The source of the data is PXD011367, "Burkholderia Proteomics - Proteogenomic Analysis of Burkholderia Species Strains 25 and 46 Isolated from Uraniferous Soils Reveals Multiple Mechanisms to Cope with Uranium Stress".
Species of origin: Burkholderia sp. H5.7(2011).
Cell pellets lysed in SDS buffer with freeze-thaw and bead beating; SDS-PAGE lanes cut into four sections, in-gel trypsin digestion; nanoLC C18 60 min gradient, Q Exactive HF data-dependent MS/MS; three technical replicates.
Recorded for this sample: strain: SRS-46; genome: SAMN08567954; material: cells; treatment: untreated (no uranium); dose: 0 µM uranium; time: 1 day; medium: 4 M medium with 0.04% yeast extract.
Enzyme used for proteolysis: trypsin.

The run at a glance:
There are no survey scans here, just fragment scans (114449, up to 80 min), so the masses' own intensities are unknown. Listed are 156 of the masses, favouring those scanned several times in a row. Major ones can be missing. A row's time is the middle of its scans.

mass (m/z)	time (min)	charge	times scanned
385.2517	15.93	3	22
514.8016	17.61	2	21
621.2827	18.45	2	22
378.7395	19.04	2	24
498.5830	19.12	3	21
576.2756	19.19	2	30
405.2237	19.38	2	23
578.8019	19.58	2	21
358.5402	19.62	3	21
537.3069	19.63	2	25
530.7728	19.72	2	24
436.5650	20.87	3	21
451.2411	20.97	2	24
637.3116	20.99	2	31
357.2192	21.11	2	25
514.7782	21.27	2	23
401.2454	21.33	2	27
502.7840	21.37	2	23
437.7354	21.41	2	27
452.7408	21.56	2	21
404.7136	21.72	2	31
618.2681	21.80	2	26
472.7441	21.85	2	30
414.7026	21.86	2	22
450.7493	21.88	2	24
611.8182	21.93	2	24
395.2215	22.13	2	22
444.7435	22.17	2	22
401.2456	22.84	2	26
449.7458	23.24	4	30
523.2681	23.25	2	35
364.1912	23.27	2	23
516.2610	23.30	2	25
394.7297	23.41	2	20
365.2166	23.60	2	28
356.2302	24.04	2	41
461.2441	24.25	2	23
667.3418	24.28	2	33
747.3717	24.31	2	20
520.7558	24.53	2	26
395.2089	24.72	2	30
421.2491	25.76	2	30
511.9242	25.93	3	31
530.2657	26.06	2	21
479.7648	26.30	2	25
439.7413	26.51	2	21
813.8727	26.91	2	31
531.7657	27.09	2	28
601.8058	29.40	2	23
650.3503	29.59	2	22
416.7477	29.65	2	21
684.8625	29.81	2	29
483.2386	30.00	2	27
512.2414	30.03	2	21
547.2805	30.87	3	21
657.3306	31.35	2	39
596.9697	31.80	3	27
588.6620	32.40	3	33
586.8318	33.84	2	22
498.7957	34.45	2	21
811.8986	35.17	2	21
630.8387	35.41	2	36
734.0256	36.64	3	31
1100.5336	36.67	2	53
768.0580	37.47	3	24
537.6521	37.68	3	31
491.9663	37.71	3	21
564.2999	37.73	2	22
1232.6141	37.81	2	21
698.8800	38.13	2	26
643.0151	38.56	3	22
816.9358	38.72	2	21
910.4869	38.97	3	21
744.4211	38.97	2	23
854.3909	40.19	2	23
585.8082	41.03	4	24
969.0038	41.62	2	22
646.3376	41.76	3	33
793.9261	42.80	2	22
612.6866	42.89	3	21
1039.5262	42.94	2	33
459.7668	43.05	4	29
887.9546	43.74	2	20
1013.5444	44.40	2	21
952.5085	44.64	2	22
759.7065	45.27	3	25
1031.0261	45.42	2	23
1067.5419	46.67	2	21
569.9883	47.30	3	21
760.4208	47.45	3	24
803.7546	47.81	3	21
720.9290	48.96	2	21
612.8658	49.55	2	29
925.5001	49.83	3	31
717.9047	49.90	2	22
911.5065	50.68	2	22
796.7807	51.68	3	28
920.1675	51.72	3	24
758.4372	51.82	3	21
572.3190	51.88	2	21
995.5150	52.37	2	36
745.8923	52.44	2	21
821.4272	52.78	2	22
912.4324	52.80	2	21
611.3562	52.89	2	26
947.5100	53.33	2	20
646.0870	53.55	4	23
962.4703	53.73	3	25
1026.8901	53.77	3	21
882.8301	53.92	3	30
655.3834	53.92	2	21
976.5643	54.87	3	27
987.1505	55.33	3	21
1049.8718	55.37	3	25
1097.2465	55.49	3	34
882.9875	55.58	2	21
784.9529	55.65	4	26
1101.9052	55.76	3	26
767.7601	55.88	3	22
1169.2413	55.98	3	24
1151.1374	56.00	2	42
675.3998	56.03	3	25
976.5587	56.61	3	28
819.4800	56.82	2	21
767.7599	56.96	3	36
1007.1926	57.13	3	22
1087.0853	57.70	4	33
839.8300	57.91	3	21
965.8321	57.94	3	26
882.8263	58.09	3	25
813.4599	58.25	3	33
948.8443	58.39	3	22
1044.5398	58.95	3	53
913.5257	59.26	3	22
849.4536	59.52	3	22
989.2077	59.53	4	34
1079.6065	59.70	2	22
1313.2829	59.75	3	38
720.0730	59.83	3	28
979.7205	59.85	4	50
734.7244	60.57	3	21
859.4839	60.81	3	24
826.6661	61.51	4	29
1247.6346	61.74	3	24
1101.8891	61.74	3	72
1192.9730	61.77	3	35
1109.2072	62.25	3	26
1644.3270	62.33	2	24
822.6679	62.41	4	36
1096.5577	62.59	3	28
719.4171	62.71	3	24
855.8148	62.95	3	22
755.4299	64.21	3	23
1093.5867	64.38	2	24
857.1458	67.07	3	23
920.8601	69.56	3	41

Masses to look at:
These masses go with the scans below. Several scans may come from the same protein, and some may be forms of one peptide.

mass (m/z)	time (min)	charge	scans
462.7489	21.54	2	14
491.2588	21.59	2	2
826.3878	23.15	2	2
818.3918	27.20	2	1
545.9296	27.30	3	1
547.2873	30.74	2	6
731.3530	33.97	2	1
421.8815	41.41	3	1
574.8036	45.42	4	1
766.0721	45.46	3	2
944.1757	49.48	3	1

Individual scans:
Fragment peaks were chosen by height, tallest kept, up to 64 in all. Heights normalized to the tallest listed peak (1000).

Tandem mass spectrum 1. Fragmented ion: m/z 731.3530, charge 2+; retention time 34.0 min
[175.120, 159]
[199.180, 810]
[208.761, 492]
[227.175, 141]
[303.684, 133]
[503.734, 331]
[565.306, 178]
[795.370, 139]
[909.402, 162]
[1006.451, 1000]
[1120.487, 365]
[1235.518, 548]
Peptide matches:
#1 LIDNPNDDTAFAR - 0.99
Assignments:
- 175.120: y1
- 565.306: y5
- 795.370: y7
- 909.402: y8
- 1006.451: y9
- 503.734: y9^2
- 1120.487: y10
- 1235.518: y11
- 227.175: b2
- 199.180: a2

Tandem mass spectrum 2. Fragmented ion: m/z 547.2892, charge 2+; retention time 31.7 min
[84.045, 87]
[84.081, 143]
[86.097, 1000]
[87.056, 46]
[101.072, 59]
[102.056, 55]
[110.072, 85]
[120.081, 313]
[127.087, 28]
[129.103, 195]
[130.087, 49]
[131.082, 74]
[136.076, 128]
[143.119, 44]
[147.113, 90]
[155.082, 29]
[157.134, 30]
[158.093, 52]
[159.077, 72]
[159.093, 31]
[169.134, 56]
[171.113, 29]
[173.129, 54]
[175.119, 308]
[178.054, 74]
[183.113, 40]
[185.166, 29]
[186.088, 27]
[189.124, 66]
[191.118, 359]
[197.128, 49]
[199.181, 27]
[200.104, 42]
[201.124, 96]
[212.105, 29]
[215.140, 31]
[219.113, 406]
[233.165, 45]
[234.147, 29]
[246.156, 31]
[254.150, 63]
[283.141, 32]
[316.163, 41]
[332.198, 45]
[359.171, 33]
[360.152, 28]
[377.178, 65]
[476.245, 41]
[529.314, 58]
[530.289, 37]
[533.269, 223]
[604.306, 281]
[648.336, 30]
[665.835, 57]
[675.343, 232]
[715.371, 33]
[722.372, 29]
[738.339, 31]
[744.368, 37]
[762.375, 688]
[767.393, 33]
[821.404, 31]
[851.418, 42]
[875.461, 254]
Peptide matches:
#1 AFISAAGVSDR - 0.99
Assignments:
- 175.119: y1
- 377.178: y3
- 476.245: y4
- 533.269: y5
- 604.306: y6
- 675.343: y7
- 762.375: y8
- 875.461: y9
- 219.113: b2
- 332.198: b3
- 158.093: y1-NH3
- 359.171: y3-H2O
- 360.152: y3-NH3
- 744.368: y8-H2O
- 191.118: a2
- 131.082: internal-SA-CO
- 159.077: internal-SA
- 173.129: internal-IS-CO
- 183.113: internal-IS-H2O
- 200.104: internal-AAG
- 201.124: internal-IS
- 86.097: Imm-L/I
- 120.081: Imm-F

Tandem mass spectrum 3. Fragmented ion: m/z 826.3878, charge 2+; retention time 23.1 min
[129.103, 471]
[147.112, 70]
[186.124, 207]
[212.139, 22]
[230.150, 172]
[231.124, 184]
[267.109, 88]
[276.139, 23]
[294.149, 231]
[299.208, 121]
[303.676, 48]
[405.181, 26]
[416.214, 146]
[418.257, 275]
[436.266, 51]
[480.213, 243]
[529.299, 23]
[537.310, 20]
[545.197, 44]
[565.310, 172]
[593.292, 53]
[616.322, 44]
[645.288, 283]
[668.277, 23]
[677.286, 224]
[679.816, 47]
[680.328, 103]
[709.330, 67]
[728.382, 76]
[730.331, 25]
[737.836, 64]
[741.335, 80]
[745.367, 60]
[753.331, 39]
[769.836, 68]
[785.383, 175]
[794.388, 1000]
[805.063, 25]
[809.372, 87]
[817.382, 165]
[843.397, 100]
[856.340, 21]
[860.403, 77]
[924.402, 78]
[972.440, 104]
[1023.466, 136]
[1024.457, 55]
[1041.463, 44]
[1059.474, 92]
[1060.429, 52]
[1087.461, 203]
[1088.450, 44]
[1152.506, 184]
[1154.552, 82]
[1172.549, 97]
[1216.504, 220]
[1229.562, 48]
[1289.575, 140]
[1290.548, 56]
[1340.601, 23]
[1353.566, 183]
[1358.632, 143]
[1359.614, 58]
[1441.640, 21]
Peptide matches:
#1 LGKHEYDESIGEM(ox)K - 0.99
Assignments:
- 147.112: y1
- 294.149: y2
- 480.213: y4
- 593.292: y5
- 680.328: y6
- 809.372: y7
- 924.402: y8
- 1087.461: y9
- 1216.504: y10
- 1353.566: y11
- 677.286: y11^2
- 741.335: y12^2
- 769.836: y13^2
- 299.208: b3
- 436.266: b4
- 565.310: b5
- 728.382: b6
- 843.397: b7
- 972.440: b8
- 1059.474: b9
- 1172.549: b10
- 1229.562: b11
- 1358.632: b12
- 679.816: b12^2
- 753.331: b13^2
- 129.103: y1-H2O
- 230.150: y2-CH4SO
- 276.139: y2-H2O
- 405.181: y3-H2O
- 416.214: y4-CH4SO
- 529.299: y5-CH4SO
- 745.367: y7-CH4SO
- 860.403: y8-CH4SO
- 1023.466: y9-CH4SO
- 1152.506: y10-CH4SO
- 645.288: y11-CH4SO^2
- 668.277: y11-H2O^2
- 709.330: y12-CH4SO^2
- 418.257: b4-H2O
- 1041.463: b9-H2O
- 1154.552: b10-H2O
- 1340.601: b12-H2O
- 537.310: a5
- 794.388: precursor-CH4SO^2
- 817.382: precursor-H2O^2
- 186.124: internal-GK
- 267.109: internal-HE
- 545.197: internal-HEYD

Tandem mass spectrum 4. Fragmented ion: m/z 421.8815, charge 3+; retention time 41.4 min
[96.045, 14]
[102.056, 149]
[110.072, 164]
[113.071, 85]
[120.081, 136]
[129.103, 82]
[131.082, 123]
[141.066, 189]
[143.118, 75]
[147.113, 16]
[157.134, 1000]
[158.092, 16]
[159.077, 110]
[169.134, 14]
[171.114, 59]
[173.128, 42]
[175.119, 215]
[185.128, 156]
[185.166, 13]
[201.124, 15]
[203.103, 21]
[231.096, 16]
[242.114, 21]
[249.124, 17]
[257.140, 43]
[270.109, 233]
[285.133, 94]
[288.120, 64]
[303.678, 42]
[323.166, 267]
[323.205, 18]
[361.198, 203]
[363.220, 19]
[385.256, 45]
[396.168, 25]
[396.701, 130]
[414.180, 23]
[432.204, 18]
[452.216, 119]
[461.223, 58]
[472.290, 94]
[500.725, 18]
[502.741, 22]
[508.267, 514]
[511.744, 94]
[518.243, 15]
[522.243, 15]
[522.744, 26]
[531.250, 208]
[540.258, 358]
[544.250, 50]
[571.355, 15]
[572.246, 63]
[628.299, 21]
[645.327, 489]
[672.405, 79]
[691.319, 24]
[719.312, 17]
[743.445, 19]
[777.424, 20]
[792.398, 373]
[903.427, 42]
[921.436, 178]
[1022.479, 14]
Peptide matches:
#1 ALGTEFHFWR - 0.99
Assignments:
- 175.119: y1
- 361.198: y2
- 508.267: y3
- 645.327: y4
- 323.166: y4^2
- 792.398: y5
- 396.701: y5^2
- 921.436: y6
- 461.223: y6^2
- 1022.479: y7
- 511.744: y7^2
- 540.258: y8^2
- 185.128: b2
- 903.427: b8
- 452.216: b8^2
- 158.092: y1-NH3
- 628.299: y4-NH3
- 502.741: y7-H2O^2
- 531.250: y8-H2O^2
- 157.134: a2
- 131.082: internal-GT-CO
- 141.066: internal-GT-H2O
- 143.118: internal-LG-CO
- 159.077: internal-GT
- 171.114: internal-LG
- 203.103: internal-TE-CO
- 231.096: internal-TE
- 257.140: internal-FH-CO
- 270.109: internal-GTE-H2O
- 285.133: internal-FH
- 288.120: internal-GTE
- 396.168: internal-EFH-H2O
- 414.180: internal-EFH
- 432.204: internal-FHF
- 102.056: Imm-E
- 110.072: Imm-H
- 120.081: Imm-F

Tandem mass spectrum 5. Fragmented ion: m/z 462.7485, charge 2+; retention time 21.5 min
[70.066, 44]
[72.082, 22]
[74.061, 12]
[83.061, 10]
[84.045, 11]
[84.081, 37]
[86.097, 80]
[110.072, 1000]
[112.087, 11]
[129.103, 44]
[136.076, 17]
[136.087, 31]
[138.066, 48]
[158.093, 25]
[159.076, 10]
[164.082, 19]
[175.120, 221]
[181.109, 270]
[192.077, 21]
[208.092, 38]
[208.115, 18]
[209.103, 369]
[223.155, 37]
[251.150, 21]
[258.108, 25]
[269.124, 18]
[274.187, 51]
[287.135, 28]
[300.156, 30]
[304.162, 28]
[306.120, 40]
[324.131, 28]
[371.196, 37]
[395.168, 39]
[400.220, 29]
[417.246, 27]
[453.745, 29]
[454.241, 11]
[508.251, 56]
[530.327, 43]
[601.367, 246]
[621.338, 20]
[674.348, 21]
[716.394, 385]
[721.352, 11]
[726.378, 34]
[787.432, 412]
Peptide matches:
#1 HADALIER - 0.99
Assignments:
- 175.120: y1
- 304.162: y2
- 417.246: y3
- 530.327: y4
- 601.367: y5
- 716.394: y6
- 787.432: y7
- 209.103: b2
- 324.131: b3
- 395.168: b4
- 508.251: b5
- 621.338: b6
- 158.093: y1-NH3
- 287.135: y2-NH3
- 400.220: y3-NH3
- 306.120: b3-H2O
- 181.109: a2
- 453.745: precursor-H2O^2
- 258.108: internal-ADA
- 300.156: internal-DAL
- 84.045: Imm-E-H2O
- 86.097: Imm-L/I
- 110.072: Imm-H
- 112.087: Imm-R-NH3

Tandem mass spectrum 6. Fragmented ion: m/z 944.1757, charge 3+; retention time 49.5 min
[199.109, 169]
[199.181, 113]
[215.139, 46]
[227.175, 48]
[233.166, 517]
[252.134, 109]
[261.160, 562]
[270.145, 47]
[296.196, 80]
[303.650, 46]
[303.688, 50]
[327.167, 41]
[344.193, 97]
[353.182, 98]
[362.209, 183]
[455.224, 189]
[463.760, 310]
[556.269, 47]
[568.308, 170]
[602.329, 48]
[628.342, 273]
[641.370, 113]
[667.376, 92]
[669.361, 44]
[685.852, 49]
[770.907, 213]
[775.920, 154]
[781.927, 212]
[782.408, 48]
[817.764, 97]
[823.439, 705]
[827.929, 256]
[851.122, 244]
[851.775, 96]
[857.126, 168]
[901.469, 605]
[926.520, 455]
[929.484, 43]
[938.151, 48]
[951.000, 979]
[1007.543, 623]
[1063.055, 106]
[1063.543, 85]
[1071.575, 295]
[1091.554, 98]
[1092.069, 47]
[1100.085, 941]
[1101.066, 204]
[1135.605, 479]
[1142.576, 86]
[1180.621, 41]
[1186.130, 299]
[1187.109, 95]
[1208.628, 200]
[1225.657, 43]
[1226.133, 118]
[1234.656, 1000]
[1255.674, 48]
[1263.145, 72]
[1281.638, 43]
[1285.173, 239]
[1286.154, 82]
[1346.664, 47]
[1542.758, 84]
Peptide matches:
#1 FLTPTAGQIVFNGIDITDERPAQVAR with an M+1 precursor - 0.99
Assignments:
- 641.370: y6
- 926.520: y8
- 463.760: y8^2
- 1142.576: y10
- 1255.674: y11
- 628.342: y11^2
- 685.852: y12^2
- 770.907: y14^2
- 827.929: y15^2
- 901.469: y16^2
- 951.000: y17^2
- 1007.543: y18^2
- 1071.575: y19^2
- 1100.085: y20^2
- 1135.605: y21^2
- 1186.130: y22^2
- 1234.656: y23^2
- 823.439: y23^3
- 1285.173: y24^2
- 261.160: b2
- 362.209: b3
- 1063.055: y19-NH3^2
- 1091.554: y20-NH3^2
- 1225.657: y23-H2O^2
- 1226.133: y23-NH3^2
- 344.193: b3-H2O
- 233.166: a2
- 938.151: precursor-NH3^3
- 199.109: internal-TP
- 215.139: internal-LT
- 252.134: internal-PTA-H2O
- 270.145: internal-PTA
- 327.167: internal-PTAG
- 455.224: internal-PTAGQ
- 568.308: internal-PTAGQI

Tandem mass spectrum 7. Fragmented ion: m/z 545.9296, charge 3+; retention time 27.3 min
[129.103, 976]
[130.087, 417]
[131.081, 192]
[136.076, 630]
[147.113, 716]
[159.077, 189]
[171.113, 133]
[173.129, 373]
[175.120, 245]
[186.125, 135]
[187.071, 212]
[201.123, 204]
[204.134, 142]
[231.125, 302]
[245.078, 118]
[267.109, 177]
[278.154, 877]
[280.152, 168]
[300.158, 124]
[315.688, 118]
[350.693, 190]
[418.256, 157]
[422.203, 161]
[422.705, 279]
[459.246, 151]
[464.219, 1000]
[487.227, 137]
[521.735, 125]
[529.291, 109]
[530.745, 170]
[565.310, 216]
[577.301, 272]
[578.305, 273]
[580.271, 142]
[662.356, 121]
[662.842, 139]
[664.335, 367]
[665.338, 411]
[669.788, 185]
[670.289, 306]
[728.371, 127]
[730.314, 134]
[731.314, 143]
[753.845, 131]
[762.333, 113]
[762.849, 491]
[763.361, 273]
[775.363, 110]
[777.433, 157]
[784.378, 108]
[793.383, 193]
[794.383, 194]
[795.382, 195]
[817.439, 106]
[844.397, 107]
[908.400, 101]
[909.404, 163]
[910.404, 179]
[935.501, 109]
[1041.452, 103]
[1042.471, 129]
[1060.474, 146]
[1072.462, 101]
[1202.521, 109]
Relative to scan 3, this peptide measures about 15.99 Da lighter. Shared peaks include scan 3's b5, b6 and y1. Shifted by that mass: scan 3's y2 to 278.154, y4 to 464.219, y5 to 577.301, y6 to 664.335, y7 to 793.383.
Peptide matches:
#1 LGKHEYDESIGEMK - 0.99
Assignments:
- 147.113: y1
- 278.154: y2
- 464.219: y4
- 577.301: y5
- 664.335: y6
- 793.383: y7
- 908.400: y8
- 171.113: b2
- 565.310: b5
- 728.371: b6
- 422.203: b7^2
- 129.103: y1-H2O
- 130.087: y1-NH3
- 280.152: y5-H2O^2
- 775.363: y7-H2O
- 418.256: b4-H2O
- 300.158: internal-IGE
- 136.076: Imm-Y
- 794.383: y7 isotope
- 795.382: y7 2nd isotope

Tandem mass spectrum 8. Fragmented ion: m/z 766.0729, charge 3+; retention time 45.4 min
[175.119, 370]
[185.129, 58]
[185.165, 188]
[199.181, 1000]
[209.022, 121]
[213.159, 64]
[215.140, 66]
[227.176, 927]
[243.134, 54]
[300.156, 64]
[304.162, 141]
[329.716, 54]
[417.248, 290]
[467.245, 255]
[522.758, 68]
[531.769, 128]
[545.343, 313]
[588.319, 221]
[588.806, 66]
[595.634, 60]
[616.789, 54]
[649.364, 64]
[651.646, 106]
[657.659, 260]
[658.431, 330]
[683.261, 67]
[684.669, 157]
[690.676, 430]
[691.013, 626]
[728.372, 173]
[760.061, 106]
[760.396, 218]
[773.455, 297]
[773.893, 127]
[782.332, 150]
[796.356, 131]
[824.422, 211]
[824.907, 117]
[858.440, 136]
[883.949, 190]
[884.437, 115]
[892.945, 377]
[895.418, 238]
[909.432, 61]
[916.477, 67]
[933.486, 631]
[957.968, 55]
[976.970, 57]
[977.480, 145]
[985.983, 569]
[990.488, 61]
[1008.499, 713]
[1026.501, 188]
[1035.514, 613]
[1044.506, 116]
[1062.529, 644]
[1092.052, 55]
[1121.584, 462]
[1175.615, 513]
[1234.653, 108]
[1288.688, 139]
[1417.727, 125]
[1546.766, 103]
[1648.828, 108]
Peptide matches:
#1 LLVGEHTEEILEC(cam)DLKLER - 0.99
Assignments:
- 175.119: y1
- 304.162: y2
- 417.248: y3
- 545.343: y4
- 658.431: y5
- 329.716: y5^2
- 773.455: y6
- 933.486: y7
- 467.245: y7^2
- 1062.529: y8
- 531.769: y8^2
- 1175.615: y9
- 588.319: y9^2
- 1288.688: y10
- 1417.727: y11
- 1546.766: y12
- 773.893: y12^2
- 824.422: y13^2
- 892.945: y14^2
- 985.983: y16^2
- 657.659: y16^3
- 1035.514: y17^2
- 690.676: y17^3
- 1092.052: y18^2
- 728.372: y18^3
- 227.176: b2
- 649.364: b6
- 1008.499: b9
- 1121.584: b10
- 1234.653: b11
- 1044.506: y8-H2O
- 522.758: y8-H2O^2
- 883.949: y14-H2O^2
- 884.437: y14-NH3^2
- 976.970: y16-H2O^2
- 977.480: y16-NH3^2
- 1026.501: y17-H2O^2
- 990.488: b9-H2O
- 199.181: a2
- 760.061: precursor-H2O^3
- 760.396: precursor-NH3^3
- 185.165: internal-LV-CO
- 213.159: internal-LV
- 215.140: internal-EI-CO
- 243.134: internal-EI
- 691.013: y17^3 isotope

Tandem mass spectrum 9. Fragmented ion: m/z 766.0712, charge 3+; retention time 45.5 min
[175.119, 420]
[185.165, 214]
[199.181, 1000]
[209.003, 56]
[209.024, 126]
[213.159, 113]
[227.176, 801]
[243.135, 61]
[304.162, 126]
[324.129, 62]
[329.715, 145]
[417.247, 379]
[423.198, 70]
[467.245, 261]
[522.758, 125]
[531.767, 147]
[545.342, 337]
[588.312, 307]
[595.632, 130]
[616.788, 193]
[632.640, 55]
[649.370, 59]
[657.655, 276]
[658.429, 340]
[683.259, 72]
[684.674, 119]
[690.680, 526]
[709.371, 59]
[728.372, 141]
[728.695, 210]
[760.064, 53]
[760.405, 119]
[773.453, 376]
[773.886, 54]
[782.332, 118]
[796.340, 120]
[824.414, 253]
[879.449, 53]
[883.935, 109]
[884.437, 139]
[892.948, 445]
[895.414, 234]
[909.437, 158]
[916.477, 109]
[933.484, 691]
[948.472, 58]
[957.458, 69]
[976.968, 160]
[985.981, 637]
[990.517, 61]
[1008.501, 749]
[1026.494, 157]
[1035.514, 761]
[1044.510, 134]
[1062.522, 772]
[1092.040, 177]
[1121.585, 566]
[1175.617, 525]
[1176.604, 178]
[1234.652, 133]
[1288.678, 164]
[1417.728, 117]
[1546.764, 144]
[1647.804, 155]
Same precursor as scan 8 and at about the same time. Recurring here: scan 8's y13^2, y14^2, y16^2, y16^3, y17^2, y17^3, y18^2 and y18^3.
Peptide matches:
#1 LLVGEHTEEILEC(cam)DLKLER - 0.99
Assignments:
- 175.119: y1
- 304.162: y2
- 417.247: y3
- 545.342: y4
- 658.429: y5
- 329.715: y5^2
- 773.453: y6
- 933.484: y7
- 467.245: y7^2
- 1062.522: y8
- 531.767: y8^2
- 1175.617: y9
- 588.312: y9^2
- 1288.678: y10
- 1417.728: y11
- 709.371: y11^2
- 1546.764: y12
- 773.886: y12^2
- 1647.804: y13
- 824.414: y13^2
- 892.948: y14^2
- 957.458: y15^2
- 985.981: y16^2
- 657.655: y16^3
- 1035.514: y17^2
- 690.680: y17^3
- 1092.040: y18^2
- 728.372: y18^3
- 227.176: b2
- 649.370: b6
- 879.449: b8
- 1008.501: b9
- 1121.585: b10
- 1234.652: b11
- 1044.510: y8-H2O
- 522.758: y8-H2O^2
- 883.935: y14-H2O^2
- 884.437: y14-NH3^2
- 948.472: y15-H2O^2
- 976.968: y16-H2O^2
- 1026.494: y17-H2O^2
- 199.181: a2
- 760.064: precursor-H2O^3
- 185.165: internal-LV-CO
- 213.159: internal-LV
- 243.135: internal-EI
- 324.129: internal-GEH
- 423.198: internal-VGEH
- 760.405: precursor-H2O^3 isotope

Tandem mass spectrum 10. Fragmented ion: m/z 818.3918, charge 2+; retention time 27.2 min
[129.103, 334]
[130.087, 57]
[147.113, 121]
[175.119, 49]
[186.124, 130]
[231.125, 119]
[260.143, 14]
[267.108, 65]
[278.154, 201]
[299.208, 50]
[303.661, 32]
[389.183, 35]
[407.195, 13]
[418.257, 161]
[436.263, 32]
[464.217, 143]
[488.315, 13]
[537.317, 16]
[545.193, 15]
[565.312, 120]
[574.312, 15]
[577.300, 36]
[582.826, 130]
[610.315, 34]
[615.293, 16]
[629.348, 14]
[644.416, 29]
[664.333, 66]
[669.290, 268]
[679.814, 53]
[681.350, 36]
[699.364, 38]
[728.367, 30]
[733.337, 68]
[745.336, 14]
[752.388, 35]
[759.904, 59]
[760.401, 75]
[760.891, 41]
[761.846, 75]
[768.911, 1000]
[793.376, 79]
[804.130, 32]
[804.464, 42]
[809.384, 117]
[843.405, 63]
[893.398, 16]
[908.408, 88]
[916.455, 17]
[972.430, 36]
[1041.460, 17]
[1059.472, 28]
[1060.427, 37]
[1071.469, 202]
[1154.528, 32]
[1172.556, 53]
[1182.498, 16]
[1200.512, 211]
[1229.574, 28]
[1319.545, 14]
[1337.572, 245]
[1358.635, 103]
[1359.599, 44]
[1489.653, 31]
The same neutral mass as scan 7, in a different charge state and at about the same time. Recurring here: that scan's b6, y1, y2, y4, y5, y6, y7 and y8.
Peptide matches:
#1 LGKHEYDESIGEMK - 0.99
Assignments:
- 147.113: y1
- 278.154: y2
- 407.195: y3
- 464.217: y4
- 577.300: y5
- 664.333: y6
- 793.376: y7
- 908.408: y8
- 1071.469: y9
- 1200.512: y10
- 1337.572: y11
- 669.290: y11^2
- 733.337: y12^2
- 761.846: y13^2
- 299.208: b3
- 436.263: b4
- 565.312: b5
- 728.367: b6
- 843.405: b7
- 972.430: b8
- 1059.472: b9
- 1172.556: b10
- 1229.574: b11
- 615.293: b11^2
- 1358.635: b12
- 679.814: b12^2
- 1489.653: b13
- 745.336: b13^2
- 129.103: y1-H2O
- 130.087: y1-NH3
- 260.143: y2-H2O
- 389.183: y3-H2O
- 1182.498: y10-H2O
- 1319.545: y11-H2O
- 418.257: b4-H2O
- 1041.460: b9-H2O
- 1154.528: b10-H2O
- 537.317: a5
- 809.384: precursor-H2O^2
- 186.124: internal-GK
- 267.108: internal-HE

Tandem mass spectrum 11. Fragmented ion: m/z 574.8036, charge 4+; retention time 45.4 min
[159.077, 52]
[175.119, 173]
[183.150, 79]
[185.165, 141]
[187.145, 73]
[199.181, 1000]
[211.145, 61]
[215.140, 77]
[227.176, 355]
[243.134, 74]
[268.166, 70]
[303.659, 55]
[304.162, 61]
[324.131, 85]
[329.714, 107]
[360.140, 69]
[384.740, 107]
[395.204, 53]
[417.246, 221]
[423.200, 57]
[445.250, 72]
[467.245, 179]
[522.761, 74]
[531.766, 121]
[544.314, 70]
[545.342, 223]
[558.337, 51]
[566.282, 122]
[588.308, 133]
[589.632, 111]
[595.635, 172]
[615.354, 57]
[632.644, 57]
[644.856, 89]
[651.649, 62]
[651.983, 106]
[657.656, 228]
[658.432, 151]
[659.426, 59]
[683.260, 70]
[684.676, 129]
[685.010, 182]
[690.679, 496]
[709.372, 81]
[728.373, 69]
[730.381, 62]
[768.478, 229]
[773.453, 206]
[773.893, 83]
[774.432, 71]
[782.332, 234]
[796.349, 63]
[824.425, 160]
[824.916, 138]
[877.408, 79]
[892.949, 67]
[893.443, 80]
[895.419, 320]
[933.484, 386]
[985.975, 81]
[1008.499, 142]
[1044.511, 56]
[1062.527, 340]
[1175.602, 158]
Same neutral mass as scan 9, at another charge and at about the same time. Shared peaks include scan 9's y11^2, y12^2, y13^2, y14^2, y16^2, y16^3, y17^3 and y18^3.
Peptide matches:
#1 LLVGEHTEEILEC(cam)DLKLER - 0.99
Assignments:
- 175.119: y1
- 304.162: y2
- 417.246: y3
- 545.342: y4
- 329.714: y5^2
- 773.453: y6
- 933.484: y7
- 467.245: y7^2
- 1062.527: y8
- 531.766: y8^2
- 1175.602: y9
- 588.308: y9^2
- 644.856: y10^2
- 709.372: y11^2
- 773.893: y12^2
- 824.425: y13^2
- 892.949: y14^2
- 595.635: y14^3
- 985.975: y16^2
- 657.656: y16^3
- 690.679: y17^3
- 728.373: y18^3
- 227.176: b2
- 1008.499: b9
- 1044.511: y8-H2O
- 522.761: y8-H2O^2
- 199.181: a2
- 215.140: internal-EI-CO
- 243.134: internal-EI
- 324.131: internal-GEH
- 360.140: internal-TEE
- 423.200: internal-VGEH
- 893.443: y14^2 isotope

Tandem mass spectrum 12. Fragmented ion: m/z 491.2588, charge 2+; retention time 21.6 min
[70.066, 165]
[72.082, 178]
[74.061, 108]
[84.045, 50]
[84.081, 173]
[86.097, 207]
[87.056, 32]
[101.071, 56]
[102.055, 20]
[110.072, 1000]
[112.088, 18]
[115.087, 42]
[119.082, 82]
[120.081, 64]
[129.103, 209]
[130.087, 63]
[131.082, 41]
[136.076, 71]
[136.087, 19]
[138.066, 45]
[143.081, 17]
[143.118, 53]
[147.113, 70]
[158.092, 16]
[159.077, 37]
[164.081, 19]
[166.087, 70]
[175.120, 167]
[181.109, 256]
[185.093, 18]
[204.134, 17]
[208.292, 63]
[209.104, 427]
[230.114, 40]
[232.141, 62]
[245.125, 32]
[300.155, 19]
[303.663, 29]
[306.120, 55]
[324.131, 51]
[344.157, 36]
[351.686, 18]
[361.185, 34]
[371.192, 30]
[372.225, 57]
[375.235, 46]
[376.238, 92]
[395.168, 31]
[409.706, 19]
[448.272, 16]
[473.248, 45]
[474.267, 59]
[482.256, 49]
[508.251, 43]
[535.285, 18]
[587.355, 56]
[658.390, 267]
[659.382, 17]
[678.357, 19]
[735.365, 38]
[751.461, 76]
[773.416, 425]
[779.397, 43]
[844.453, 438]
Compared with scan 5, this peptide measures about 57.02 Da heavier. Shared peaks include scan 5's b2, b3, b4, b5 and y1. Shifted by that mass: that scan's y2 to 361.185, y3 to 474.267, y4 to 587.355, y5 to 658.390, y6 to 773.416.
Peptide matches:
#1 HADALIE(cam)R - 0.75
Assignments:
- 175.120: y1
- 361.185: y2
- 474.267: y3
- 587.355: y4
- 658.390: y5
- 773.416: y6
- 844.453: y7
- 209.104: b2
- 324.131: b3
- 395.168: b4
- 508.251: b5
- 158.092: y1-NH3
- 344.157: y2-NH3
- 306.120: b3-H2O
- 181.109: a2
- 482.256: precursor-H2O^2
- 300.155: internal-IE(cam)
- 371.192: internal-ADAL
- 86.097: Imm-L/I
- 110.072: Imm-H
- 112.088: Imm-R-NH3

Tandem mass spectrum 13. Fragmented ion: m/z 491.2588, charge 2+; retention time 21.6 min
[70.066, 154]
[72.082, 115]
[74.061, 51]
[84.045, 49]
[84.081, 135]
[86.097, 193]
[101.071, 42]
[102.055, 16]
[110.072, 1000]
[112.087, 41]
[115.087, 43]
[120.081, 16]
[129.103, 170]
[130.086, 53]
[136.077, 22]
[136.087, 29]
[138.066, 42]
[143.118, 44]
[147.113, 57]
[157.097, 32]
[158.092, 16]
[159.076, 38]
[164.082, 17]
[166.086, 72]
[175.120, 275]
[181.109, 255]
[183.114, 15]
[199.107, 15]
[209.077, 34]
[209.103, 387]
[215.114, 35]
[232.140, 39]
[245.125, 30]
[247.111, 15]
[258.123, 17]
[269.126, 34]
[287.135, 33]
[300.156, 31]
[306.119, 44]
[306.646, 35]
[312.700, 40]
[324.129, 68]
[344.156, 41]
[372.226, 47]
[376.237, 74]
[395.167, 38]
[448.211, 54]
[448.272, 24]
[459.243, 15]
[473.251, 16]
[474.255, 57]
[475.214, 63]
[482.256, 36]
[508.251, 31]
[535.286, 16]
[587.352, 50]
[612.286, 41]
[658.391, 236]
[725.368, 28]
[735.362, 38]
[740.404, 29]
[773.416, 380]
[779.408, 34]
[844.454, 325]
Compared with scan 5, the neutral mass is about 57.02 Da heavier. Recurring here: scan 5's b2, b3, b4, b5 and y1. Shifted by that mass: scan 5's y4 to 587.352, y5 to 658.391, y6 to 773.416, y7 to 844.454.
Peptide matches:
#1 HADALIE(cam)R - 0.75
Assignments:
- 175.120: y1
- 587.352: y4
- 658.391: y5
- 773.416: y6
- 844.454: y7
- 209.103: b2
- 324.129: b3
- 395.167: b4
- 508.251: b5
- 158.092: y1-NH3
- 344.156: y2-NH3
- 306.119: b3-H2O
- 181.109: a2
- 482.256: precursor-H2O^2
- 300.156: internal-IE(cam)
- 86.097: Imm-L/I
- 110.072: Imm-H
- 112.087: Imm-R-NH3

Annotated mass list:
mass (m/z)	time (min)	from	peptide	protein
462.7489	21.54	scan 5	HADALIER	Bacterioferritin (A0A1B4PM04)
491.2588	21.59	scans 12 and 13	HADALIE(cam)R (uncertain)	Bacterioferritin (A0A1B4PM04), if the peptide is right
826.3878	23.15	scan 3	LGKHEYDESIGEM(ox)K	Bacterioferritin (A0A1B4PM04)
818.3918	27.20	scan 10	LGKHEYDESIGEMK	Bacterioferritin (A0A1B4PM04)
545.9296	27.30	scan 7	LGKHEYDESIGEMK	Bacterioferritin (A0A1B4PM04)
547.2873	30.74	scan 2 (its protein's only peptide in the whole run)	AFISAAGVSDR	deoR (rests on one peptide)
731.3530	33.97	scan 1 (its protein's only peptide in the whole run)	LIDNPNDDTAFAR	DNA 3'-5' helicase (A0AA88Z3V2) (rests on one peptide)
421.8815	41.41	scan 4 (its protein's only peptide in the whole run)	ALGTEFHFWR	ABC transporter ATP-binding protein (A0A095DRX8) (rests on one peptide)
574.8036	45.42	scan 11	LLVGEHTEEILEC(cam)DLKLER	Bacterioferritin (A0A1B4PM04)
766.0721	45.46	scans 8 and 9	LLVGEHTEEILEC(cam)DLKLER	Bacterioferritin (A0A1B4PM04)
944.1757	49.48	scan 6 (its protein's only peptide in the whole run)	FLTPTAGQIVFNGIDITDERPAQVAR with an M+1 precursor	ABC transporter ATP-binding protein (A0A095DRX8) (rests on one peptide)

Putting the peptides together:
- Scans 3, 5, 7, 8, 9, 10 and 11: 3 peptides of Bacterioferritin (WT26_02765, A0A1B4PM04, Burkholderia cepacia). These scans cover residues 40-61 and 77-95 of its 158 residues. Scans 12 and 13 may belong here too.
- Scans 4 and 6: 2 peptides of ABC transporter ATP-binding protein (C5615_08375, A0A095DRX8, Burkholderia cepacia). These scans cover residues 56-81 and 110-119 of its 259 residues.